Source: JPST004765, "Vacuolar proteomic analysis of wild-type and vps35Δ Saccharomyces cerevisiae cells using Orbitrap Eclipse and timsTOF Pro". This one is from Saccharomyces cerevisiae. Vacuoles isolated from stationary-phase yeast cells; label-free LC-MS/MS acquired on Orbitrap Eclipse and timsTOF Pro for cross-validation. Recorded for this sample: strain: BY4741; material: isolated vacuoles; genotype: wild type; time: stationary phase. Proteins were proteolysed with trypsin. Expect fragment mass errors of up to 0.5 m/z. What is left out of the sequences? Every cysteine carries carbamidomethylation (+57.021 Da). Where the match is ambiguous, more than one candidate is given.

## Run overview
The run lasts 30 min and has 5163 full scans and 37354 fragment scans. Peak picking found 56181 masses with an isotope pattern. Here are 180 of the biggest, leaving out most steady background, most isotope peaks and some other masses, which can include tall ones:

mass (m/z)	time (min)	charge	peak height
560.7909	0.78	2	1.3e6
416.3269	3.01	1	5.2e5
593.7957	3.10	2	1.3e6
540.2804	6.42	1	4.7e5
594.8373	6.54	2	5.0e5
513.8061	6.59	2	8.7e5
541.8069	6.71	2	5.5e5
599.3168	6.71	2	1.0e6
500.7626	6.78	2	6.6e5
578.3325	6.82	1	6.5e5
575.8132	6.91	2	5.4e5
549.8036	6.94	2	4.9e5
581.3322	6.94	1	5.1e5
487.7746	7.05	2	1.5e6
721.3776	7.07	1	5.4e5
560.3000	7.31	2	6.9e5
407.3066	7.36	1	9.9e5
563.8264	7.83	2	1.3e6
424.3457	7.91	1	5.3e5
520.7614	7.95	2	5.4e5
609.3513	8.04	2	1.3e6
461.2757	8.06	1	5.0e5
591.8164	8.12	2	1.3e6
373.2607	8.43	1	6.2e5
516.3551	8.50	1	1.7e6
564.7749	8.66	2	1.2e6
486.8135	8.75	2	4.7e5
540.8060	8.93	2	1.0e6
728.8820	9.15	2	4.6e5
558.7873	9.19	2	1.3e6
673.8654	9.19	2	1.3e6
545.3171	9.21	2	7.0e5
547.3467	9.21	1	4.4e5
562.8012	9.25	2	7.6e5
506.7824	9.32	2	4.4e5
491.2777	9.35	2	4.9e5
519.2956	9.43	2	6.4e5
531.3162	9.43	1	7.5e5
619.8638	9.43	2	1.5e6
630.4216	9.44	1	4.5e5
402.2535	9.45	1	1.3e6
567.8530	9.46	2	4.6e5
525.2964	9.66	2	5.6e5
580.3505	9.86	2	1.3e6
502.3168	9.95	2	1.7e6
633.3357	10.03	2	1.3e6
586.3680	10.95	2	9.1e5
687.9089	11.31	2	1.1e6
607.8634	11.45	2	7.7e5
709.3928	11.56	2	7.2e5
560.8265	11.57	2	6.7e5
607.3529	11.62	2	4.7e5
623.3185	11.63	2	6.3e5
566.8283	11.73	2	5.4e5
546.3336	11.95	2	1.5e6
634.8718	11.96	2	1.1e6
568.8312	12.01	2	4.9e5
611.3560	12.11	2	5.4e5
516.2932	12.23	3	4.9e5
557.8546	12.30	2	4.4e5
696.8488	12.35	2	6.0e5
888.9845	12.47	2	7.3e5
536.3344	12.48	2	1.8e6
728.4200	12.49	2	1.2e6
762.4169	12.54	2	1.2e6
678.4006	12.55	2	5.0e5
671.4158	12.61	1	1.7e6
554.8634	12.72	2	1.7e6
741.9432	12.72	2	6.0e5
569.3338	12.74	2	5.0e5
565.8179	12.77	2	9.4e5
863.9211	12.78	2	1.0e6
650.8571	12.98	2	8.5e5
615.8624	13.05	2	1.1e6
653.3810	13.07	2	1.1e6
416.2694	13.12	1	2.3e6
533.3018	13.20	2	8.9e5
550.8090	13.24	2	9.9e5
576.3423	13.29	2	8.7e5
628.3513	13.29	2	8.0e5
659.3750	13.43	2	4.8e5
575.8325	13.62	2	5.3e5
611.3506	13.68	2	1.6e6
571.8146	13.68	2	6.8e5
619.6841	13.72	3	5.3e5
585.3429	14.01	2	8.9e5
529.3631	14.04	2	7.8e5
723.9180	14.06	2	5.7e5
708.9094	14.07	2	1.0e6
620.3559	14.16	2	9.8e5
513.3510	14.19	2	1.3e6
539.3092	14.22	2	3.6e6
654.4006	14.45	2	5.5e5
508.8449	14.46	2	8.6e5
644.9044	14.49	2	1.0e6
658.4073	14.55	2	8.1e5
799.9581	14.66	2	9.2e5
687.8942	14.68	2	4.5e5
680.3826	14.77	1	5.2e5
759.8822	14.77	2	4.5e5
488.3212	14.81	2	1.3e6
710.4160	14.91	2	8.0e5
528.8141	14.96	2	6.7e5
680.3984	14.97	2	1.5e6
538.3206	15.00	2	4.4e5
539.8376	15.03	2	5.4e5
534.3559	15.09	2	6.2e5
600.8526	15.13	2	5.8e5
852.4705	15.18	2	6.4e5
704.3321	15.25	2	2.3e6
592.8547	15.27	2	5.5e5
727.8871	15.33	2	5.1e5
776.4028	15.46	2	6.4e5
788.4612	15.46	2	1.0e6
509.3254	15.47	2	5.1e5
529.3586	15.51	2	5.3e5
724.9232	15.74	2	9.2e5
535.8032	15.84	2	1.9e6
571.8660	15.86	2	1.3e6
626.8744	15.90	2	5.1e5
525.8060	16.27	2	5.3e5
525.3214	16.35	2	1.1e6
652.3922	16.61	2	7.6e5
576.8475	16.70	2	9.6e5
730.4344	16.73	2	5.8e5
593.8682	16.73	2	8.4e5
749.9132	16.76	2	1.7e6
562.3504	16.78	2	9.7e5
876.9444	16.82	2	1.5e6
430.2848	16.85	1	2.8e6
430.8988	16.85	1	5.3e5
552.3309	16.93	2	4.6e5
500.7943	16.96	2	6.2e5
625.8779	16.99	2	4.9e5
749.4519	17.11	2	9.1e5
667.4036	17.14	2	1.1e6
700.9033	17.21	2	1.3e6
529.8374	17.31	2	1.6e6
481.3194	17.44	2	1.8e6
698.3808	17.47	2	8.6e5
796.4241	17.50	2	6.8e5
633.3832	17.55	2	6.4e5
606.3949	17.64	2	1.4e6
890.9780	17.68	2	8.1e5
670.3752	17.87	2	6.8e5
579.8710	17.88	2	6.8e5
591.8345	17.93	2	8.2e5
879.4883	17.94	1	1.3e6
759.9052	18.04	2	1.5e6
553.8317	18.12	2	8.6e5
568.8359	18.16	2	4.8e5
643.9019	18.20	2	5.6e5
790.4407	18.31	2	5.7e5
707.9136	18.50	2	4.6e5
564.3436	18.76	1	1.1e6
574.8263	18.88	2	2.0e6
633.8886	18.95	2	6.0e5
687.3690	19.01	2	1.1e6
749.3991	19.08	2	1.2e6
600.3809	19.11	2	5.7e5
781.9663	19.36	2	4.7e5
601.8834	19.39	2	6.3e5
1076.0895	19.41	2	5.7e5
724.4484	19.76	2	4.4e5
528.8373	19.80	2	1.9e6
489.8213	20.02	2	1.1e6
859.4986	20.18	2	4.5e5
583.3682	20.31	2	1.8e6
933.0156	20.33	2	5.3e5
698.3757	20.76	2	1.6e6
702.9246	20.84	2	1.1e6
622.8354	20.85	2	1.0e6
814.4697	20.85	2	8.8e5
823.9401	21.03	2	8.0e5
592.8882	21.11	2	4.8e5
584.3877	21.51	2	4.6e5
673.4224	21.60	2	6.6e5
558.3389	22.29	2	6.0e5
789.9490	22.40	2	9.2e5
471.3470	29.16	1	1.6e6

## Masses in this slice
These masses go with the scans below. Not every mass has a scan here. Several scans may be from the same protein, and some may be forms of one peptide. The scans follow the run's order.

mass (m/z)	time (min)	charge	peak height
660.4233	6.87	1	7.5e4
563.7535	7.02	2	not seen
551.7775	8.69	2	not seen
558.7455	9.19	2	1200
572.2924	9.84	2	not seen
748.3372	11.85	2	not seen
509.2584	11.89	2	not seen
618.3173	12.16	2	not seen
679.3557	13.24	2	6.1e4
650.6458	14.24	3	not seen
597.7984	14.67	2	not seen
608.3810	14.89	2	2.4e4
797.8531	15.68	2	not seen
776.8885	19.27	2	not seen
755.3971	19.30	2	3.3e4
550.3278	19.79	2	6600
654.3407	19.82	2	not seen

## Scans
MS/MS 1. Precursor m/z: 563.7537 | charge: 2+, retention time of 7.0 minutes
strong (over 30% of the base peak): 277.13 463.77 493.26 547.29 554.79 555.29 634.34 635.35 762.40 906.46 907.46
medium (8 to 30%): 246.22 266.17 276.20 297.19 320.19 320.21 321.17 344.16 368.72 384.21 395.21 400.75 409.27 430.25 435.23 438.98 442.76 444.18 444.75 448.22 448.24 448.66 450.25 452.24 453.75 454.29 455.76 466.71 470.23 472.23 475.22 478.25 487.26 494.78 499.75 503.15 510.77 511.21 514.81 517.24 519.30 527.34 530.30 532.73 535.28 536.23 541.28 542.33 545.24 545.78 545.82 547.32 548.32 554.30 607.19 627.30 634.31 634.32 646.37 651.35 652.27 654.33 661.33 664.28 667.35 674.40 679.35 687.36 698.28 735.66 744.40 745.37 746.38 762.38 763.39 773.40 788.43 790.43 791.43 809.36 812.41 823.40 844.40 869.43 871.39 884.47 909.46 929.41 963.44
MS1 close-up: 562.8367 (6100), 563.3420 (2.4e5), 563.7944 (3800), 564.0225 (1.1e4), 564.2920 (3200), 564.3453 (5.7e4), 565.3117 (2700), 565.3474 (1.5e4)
Peptide: GYGSQSVGDEK (99%)
Annotation: 276.20 [y2], 448.24 [y4], 547.29 [y5], 634.34 [y6], 762.40 [y7], 906.46 [y9], 493.26 [b5], 679.35 [b7], 430.25 [y4-H2O], 475.22 [b5-H2O], 661.33 [b7-H2O], 963.44 [b10-NH3], 554.79 [precursor-H2O^2+], 763.39 [y7 isotope], 907.46 [y9 isotope]

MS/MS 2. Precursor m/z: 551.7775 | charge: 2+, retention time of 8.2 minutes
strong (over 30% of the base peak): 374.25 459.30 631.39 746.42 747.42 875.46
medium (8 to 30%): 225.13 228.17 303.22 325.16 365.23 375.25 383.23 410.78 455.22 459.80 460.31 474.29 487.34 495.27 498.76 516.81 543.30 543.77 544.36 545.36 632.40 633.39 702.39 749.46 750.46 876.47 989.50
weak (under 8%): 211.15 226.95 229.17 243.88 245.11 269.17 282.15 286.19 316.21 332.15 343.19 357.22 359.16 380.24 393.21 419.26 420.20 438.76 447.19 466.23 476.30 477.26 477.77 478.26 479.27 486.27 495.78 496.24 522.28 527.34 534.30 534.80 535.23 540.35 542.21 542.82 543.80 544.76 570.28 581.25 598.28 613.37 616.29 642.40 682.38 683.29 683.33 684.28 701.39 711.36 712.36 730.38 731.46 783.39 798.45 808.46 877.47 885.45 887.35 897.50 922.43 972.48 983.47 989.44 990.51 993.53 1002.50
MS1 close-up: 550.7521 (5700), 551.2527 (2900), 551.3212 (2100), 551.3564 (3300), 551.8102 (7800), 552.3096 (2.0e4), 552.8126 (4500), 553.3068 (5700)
Peptide: LNEDSGIAQR (99%)
Annotation: 303.22 [y2], 374.25 [y3], 487.34 [y4], 544.36 [y5], 631.39 [y6], 746.42 [y7], 875.46 [y8], 989.50 [y9], 495.27 [y9^2+], 228.17 [b2], 616.29 [b6], 286.19 [y2-NH3], 527.34 [y5-NH3], 613.37 [y6-H2O], 972.48 [y9-NH3], 211.15 [b2-NH3], 455.22 [b4-NH3], 542.21 [b5-NH3], 598.28 [b6-H2O], 711.36 [b7-H2O], 712.36 [b7-NH3], 783.39 [b8-NH3], 375.25 [y3 isotope], 632.40 [y6 isotope], 747.42 [y7 isotope], 876.47 [y8 isotope], 990.51 [y9 isotope]

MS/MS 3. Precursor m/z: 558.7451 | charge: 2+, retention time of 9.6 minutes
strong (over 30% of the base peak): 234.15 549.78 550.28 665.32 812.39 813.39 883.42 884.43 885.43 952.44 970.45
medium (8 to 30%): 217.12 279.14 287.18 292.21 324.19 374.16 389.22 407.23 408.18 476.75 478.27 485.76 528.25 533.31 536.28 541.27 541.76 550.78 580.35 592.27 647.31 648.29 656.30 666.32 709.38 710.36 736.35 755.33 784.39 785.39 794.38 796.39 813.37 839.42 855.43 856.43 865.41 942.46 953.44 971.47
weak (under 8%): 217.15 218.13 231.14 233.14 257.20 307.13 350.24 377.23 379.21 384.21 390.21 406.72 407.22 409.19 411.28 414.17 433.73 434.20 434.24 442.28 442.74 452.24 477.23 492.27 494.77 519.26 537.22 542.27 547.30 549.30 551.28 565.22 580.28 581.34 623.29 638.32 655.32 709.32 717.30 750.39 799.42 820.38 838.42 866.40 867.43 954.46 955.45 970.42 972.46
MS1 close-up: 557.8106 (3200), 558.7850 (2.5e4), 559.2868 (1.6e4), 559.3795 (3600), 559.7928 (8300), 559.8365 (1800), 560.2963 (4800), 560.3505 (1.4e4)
Peptide: YDEEFASQK (90%)
Annotation: 217.12 [y4^2+], 580.35 [y5], 709.38 [y6], 838.42 [y7], 279.14 [b2], 755.33 [b6], 970.45 [b8], 257.20 [y2-H2O], 820.38 [y7-H2O], 519.26 [b4-H2O], 952.44 [b8-H2O], 549.78 [precursor-H2O^2+], 971.47 [b8 isotope]

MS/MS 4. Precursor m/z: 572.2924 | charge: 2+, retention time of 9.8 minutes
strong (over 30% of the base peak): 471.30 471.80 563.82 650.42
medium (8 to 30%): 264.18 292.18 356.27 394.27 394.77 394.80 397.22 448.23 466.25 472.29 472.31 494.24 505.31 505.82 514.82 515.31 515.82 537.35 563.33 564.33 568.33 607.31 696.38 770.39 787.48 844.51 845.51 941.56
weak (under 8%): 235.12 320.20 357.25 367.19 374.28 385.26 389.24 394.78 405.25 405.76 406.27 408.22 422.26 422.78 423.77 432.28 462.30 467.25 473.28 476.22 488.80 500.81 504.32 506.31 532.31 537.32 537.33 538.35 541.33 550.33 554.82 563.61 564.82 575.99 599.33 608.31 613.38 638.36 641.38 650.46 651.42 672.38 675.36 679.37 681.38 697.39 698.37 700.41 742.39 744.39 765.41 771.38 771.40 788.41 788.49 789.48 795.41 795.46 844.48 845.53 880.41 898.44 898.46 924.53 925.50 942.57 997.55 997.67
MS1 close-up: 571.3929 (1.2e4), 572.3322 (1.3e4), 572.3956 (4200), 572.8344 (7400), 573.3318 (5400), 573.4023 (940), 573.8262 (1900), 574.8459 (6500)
Peptide: DSPGHLYQVK (99%)
Annotation: 374.28 [y3], 537.35 [y4], 650.42 [y5], 787.48 [y6], 394.27 [y6^2+], 844.51 [y7], 941.56 [y8], 471.30 [y8^2+], 514.82 [y9^2+], 494.24 [b5], 607.31 [b6], 770.39 [b7], 898.44 [b8], 997.55 [b9], 356.27 [y3-H2O], 924.53 [y8-NH3], 476.22 [b5-H2O], 880.41 [b8-H2O], 466.25 [a5], 563.33 [precursor-H2O^2+], 538.35 [y4 isotope], 608.31 [b6 isotope], 771.38 [b7 isotope], 788.41 [y6 isotope], 845.51 [y7 isotope], 942.57 [y8 isotope]

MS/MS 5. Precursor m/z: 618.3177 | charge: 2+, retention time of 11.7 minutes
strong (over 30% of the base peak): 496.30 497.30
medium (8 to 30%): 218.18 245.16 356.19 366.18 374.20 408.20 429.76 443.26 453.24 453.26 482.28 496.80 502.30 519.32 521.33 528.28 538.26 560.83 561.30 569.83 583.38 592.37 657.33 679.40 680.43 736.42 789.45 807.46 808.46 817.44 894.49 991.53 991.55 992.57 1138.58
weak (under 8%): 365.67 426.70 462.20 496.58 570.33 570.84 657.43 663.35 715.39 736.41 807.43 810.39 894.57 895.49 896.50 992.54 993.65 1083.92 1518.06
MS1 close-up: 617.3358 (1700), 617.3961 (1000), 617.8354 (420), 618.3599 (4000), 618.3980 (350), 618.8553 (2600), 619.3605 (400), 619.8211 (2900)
Peptide: PFPSAGSASSSIK (99%)
Annotation: 521.33 [y5], 592.37 [y6], 679.40 [y7], 736.42 [y8], 807.46 [y9], 894.49 [y10], 991.55 [y11], 496.30 [y11^2+], 1138.58 [y12], 569.83 [y12^2+], 245.16 [b2], 715.39 [b8], 789.45 [y9-H2O], 560.83 [y12-H2O^2+], 482.28 [b5-H2O], 680.43 [y7 isotope], 808.46 [y9 isotope], 992.54 [y11 isotope]

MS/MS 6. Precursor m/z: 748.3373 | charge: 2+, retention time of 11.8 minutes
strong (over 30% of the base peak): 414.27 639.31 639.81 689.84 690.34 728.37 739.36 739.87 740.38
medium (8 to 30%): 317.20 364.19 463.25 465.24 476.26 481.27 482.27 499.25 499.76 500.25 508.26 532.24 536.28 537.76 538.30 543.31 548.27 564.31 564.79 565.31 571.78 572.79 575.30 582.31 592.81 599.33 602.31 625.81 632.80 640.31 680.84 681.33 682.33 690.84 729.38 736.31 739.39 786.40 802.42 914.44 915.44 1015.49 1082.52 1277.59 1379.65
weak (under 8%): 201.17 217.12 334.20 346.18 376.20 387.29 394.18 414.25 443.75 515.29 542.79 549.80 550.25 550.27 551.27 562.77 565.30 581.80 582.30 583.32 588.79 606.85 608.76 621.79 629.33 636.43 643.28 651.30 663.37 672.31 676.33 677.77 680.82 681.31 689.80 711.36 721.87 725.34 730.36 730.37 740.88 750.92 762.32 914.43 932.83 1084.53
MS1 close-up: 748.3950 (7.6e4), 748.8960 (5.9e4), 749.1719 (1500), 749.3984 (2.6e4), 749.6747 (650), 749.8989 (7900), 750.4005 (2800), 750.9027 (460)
Peptide: RQEQGEGETFDTV (99%)
Annotation: 334.20 [y3], 481.27 [y4], 1082.52 [y10], 414.27 [b3], 599.33 [b5], 728.37 [b6], 914.44 [b8], 1015.49 [b9], 508.26 [b9^2+], 1277.59 [b11], 639.31 [b11^2+], 689.84 [b12^2+], 201.17 [y2-H2O], 317.20 [y3-NH3], 463.25 [y4-H2O], 564.31 [y5-H2O], 582.31 [y5 or b5-NH3], 739.36 [precursor-H2O^2+], 729.38 [b6 isotope], 915.44 [b8 isotope]

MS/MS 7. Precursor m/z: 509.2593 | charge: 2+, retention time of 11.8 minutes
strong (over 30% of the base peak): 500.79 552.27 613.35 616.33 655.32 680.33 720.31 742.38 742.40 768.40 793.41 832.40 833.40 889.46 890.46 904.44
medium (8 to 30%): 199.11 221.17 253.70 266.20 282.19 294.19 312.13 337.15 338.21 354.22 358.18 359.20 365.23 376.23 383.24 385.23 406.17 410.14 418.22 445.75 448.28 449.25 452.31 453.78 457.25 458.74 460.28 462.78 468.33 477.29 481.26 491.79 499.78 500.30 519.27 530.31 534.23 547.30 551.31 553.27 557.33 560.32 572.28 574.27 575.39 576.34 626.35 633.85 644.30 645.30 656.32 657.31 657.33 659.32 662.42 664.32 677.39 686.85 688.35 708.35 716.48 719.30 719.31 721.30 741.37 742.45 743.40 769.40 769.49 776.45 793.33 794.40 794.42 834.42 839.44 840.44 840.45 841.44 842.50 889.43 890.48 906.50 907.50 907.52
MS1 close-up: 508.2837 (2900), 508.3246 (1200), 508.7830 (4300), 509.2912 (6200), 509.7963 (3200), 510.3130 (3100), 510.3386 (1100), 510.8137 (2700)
Peptide: not identified

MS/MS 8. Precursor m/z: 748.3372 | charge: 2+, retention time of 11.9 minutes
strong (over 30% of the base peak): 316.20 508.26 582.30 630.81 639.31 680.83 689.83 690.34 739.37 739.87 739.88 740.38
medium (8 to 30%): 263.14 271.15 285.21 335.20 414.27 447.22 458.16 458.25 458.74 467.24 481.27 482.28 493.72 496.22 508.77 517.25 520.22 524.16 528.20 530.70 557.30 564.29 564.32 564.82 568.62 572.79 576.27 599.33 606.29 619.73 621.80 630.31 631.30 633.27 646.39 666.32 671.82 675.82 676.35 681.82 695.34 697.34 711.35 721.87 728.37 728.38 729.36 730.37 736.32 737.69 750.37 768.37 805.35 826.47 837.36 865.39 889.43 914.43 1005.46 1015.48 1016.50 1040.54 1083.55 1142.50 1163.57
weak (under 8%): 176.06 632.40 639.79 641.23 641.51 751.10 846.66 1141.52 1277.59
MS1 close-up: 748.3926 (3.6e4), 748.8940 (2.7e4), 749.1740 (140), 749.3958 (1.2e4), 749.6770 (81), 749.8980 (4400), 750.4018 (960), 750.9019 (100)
The same precursor as scan 6 and at about the same time. The peaks in common include that scan's b6, b8, b9, b9^2+, b11, b11^2+, b12^2+ and y4.
Peptide: RQEQGEGETFDTV (99%)
Annotation: 481.27 [y4], 582.30 [y5], 711.35 [y6], 768.37 [y7], 285.21 [b2], 414.27 [b3], 599.33 [b5], 728.38 [b6], 914.43 [b8], 1015.48 [b9], 508.26 [b9^2+], 1277.59 [b11], 639.31 [b11^2+], 689.83 [b12^2+], 316.20 [y3-H2O], 564.29 [y5-H2O], 750.37 [y7-H2O], 524.16 [b4-H2O], 739.37 [precursor-H2O^2+]

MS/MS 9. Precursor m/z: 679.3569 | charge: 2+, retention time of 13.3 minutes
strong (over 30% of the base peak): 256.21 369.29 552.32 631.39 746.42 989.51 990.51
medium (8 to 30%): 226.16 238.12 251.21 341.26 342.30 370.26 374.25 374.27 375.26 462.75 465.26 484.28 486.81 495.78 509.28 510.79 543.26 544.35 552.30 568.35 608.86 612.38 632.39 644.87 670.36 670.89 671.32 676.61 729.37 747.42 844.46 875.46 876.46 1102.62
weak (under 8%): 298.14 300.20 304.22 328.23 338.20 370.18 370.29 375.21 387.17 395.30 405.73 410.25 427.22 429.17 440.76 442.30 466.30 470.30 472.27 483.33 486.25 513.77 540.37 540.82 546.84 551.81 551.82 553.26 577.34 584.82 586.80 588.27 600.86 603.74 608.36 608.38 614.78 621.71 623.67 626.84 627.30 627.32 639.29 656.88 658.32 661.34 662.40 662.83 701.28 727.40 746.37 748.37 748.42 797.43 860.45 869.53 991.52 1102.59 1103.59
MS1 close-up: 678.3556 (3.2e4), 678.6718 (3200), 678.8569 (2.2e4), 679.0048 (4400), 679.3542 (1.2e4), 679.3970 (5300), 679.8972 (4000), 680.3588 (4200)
Against scan 2, the neutral mass is about 255.16 Da heavier. The peaks in common include that scan's y3, y5, y6, y7, y8 and y9. Shifted by that mass: that scan's b2 to 483.33 (b5 here).
Peptide: AALLNEDSGIAQR (99%)
Annotation: 374.25 [y3], 544.35 [y5], 631.39 [y6], 746.42 [y7], 875.46 [y8], 989.51 [y9], 1102.62 [y10], 256.21 [b3], 369.29 [b4], 483.33 [b5], 612.38 [b6], 727.40 [b7], 470.30 [y4-NH3], 729.37 [y7-NH3], 238.12 [b3-H2O], 465.26 [b5-H2O], 797.43 [b8-NH3], 341.26 [a4], 670.36 [precursor-H2O^2+], 370.18 [b4 isotope], 632.39 [y6 isotope], 747.42 [y7 isotope], 876.46 [y8 isotope], 990.51 [y9 isotope], 1103.59 [y10 isotope]

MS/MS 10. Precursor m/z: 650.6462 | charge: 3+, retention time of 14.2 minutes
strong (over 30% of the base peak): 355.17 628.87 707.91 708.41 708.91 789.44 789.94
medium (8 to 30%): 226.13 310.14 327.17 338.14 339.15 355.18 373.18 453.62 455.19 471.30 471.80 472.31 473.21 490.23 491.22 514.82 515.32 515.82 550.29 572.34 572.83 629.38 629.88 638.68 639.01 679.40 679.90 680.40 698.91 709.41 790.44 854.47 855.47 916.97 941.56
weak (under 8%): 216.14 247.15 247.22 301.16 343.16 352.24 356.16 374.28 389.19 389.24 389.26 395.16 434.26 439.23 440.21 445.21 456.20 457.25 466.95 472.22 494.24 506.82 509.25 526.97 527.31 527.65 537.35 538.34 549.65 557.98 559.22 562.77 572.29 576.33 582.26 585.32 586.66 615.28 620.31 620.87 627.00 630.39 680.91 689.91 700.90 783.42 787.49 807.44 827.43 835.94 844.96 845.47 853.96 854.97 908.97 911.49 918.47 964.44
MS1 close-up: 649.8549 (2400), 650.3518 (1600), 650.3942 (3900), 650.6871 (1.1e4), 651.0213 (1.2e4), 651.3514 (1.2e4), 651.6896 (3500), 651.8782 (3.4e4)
Against scan 4, the neutral mass is about 806.35 Da heavier. Shared peaks include that scan's y4, y6, y8, y8^2+ and y9^2+.
Peptide: ENEYGTLDSPGHLYQVK (99%)
Annotation: 537.35 [y4], 787.49 [y6], 941.56 [y8], 471.30 [y8^2+], 514.82 [y9^2+], 572.34 [y10^2+], 628.87 [y11^2+], 679.40 [y12^2+], 707.91 [y13^2+], 373.18 [b3], 807.44 [b7], 226.13 [b2-H2O], 355.17 [b3-H2O], 216.14 [a2]

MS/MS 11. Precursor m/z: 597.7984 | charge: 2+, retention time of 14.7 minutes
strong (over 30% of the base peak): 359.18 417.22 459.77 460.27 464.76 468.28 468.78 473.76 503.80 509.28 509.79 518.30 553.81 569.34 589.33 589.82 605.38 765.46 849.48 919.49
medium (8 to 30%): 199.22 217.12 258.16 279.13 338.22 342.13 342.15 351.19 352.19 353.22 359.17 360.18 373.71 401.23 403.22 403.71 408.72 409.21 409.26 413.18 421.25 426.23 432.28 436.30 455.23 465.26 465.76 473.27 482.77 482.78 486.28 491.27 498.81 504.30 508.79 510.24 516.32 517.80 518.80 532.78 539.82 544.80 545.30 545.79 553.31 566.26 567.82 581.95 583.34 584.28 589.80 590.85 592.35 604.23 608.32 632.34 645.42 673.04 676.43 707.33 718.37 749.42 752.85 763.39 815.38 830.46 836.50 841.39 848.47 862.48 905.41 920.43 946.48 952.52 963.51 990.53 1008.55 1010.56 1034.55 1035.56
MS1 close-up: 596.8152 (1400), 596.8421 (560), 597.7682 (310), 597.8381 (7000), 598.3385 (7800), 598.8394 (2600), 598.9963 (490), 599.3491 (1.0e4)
Peptide: WGDAPVHSIAAA (99%)
Annotation: 432.28 [y5], 569.34 [y6], 765.46 [y8], 836.50 [y9], 1008.55 [y11], 359.18 [b3], 763.39 [b7], 963.51 [b9], 1034.55 [b10], 509.28 [b5-H2O], 608.32 [b6-H2O]

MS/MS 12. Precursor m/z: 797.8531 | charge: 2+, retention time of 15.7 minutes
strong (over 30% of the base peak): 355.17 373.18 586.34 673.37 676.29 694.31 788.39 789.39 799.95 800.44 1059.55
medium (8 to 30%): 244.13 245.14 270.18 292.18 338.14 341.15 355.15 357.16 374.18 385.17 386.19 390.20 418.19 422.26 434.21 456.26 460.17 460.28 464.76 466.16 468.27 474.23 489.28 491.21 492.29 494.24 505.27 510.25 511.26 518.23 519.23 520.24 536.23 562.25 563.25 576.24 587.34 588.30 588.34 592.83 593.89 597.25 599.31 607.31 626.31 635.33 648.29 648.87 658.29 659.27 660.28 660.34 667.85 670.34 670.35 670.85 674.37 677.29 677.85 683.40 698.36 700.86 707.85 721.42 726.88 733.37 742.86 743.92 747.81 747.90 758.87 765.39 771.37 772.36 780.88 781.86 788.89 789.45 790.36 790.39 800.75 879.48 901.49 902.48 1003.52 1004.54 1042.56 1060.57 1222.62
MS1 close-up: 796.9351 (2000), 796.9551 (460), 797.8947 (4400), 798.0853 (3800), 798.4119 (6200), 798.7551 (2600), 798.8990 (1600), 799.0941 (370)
Peptide: ENEYGTLDSPGHLY (99%)
Annotation: 489.28 [y4], 586.34 [y5], 673.37 [y6], 788.39 [y7], 901.49 [y8], 1059.55 [y10], 1222.62 [y11], 733.37 [y13^2+], 244.13 [b2], 373.18 [b3], 536.23 [b4], 694.31 [b6], 355.17 [b3-H2O], 518.23 [b4-H2O], 576.24 [b5-NH3], 676.29 [b6-H2O or y12^2+], 788.89 [precursor-H2O^2+], 374.18 [b3 isotope], 587.34 [y5 isotope], 674.37 [y6 isotope], 902.48 [y8 isotope], 1060.57 [y10 isotope]

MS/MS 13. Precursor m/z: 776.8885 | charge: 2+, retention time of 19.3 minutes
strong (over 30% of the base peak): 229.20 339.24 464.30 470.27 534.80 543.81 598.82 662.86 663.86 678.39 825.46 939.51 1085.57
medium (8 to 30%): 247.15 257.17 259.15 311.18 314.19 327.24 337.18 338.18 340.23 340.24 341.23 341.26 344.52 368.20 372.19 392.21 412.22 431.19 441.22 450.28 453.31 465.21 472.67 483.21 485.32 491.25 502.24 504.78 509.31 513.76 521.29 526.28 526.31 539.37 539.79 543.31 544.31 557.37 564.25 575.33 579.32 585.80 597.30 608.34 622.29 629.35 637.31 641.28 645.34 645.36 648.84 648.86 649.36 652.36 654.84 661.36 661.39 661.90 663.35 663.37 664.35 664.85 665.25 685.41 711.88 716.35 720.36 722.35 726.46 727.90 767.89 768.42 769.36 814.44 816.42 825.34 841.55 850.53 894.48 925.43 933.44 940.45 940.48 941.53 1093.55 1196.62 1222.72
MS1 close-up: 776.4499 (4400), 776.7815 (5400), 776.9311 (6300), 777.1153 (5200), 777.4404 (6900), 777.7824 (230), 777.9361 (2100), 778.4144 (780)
Peptide: GQAEVRALENTVHE (90%)
Annotation: 841.55 [y7], 257.17 [b3], 641.28 [b6], 825.46 [b8], 368.20 [b4-H2O], 229.20 [a3], 485.32 [y4 or b5], 534.80 [y9^2+ or b10^2+], 767.89 [precursor-H2O^2+]

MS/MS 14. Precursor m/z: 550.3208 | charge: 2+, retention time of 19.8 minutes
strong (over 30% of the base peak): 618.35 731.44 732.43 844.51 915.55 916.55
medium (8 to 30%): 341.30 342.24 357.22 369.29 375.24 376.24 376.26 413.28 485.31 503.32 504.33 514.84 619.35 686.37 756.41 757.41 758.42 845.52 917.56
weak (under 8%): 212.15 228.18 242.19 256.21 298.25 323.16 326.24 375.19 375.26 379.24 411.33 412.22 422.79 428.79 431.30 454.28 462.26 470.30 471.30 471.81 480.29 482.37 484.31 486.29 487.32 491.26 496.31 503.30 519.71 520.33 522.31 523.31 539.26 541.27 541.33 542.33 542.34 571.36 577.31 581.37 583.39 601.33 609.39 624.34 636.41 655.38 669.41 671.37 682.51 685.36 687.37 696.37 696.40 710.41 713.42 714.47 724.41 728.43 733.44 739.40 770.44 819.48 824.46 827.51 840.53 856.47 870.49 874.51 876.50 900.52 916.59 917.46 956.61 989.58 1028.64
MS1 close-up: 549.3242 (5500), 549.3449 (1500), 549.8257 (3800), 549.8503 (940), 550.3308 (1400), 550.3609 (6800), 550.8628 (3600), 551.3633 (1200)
Peptide: AIALLDQLDK (98%)
Annotation: 375.24 [y3], 503.32 [y4], 618.35 [y5], 731.44 [y6], 844.51 [y7], 915.55 [y8], 1028.64 [y9], 514.84 [y9^2+], 256.21 [b3], 369.29 [b4], 482.37 [b5], 485.31 [y4-H2O], 601.33 [y5-NH3], 713.42 [y6-H2O], 827.51 [y7-NH3], 228.18 [a3], 341.30 [a4], 357.22 [y3-H2O or y6-H2O^2+], 619.35 [y5 isotope], 732.43 [y6 isotope], 845.52 [y7 isotope], 916.55 [y8 isotope]

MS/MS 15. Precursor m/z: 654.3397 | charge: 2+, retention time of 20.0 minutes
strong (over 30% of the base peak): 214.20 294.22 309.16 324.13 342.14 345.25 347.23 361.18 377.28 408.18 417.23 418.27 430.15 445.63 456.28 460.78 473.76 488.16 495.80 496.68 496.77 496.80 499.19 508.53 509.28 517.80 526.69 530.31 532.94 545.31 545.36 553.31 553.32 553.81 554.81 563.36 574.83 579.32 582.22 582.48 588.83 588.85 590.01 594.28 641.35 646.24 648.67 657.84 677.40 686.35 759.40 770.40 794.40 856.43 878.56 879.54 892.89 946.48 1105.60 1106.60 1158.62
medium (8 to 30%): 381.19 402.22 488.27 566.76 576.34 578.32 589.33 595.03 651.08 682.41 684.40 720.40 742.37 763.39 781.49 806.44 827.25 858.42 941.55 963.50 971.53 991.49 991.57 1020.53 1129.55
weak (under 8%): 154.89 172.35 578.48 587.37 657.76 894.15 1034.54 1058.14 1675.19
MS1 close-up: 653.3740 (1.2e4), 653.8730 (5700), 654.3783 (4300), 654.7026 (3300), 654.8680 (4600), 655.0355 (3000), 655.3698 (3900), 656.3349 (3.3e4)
Against scan 11, this peptide measures about 113.08 Da heavier. Recurring here: scan 11's b7, b9 and b10. Moved by the same mass: that scan's y5 to 545.36 (y6 here), y6 to 682.41 (y7 here), y8 to 878.56 (y9 here).
Peptide: WGDAPVHSIAAAL (99%)
Annotation: 345.25 [y4], 545.36 [y6], 682.41 [y7], 781.49 [y8], 878.56 [y9], 532.94 [y11^2+], 430.15 [b4], 763.39 [b7], 963.50 [b9], 1034.54 [b10], 1105.60 [b11], 509.28 [b5-H2O], 402.22 [a4]

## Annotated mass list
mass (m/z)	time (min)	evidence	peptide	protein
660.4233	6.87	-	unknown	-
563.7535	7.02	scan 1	GYGSQSVGDEK	PMT6
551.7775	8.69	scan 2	LNEDSGIAQR	NOP56
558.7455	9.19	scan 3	YDEEFASQK	PRC1
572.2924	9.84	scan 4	DSPGHLYQVK	LCB2
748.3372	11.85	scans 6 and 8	RQEQGEGETFDTV	GET3
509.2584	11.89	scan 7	unknown	-
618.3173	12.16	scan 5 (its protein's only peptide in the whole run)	PFPSAGSASSSIK	ORM1 (rests on one peptide)
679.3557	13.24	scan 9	AALLNEDSGIAQR	NOP56
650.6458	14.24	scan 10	ENEYGTLDSPGHLYQVK	LCB2
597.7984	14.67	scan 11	WGDAPVHSIAAA	KRE2
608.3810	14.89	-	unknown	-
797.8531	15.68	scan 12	ENEYGTLDSPGHLY	LCB2
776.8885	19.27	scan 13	GQAEVRALENTVHE	GSY2
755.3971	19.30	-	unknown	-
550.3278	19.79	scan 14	AIALLDQLDK	NOP56
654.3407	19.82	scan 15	WGDAPVHSIAAAL	KRE2

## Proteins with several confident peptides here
- Scans 2, 9 and 14: 3 peptides of Nucleolar protein 56 (NOP56, Q12460). These scans cover residues 177-186 and 238-250 of its 504 residues.
- Scans 4, 10 and 12: 3 peptides of Serine palmitoyltransferase 2 (LCB2, P40970). These scans cover residues 25-41 of its 561 residues.
- Scans 11 and 15: 2 peptides of Glycolipid 2-alpha-mannosyltransferase (KRE2, P27809). These scans cover residues 359-371 of its 442 residues.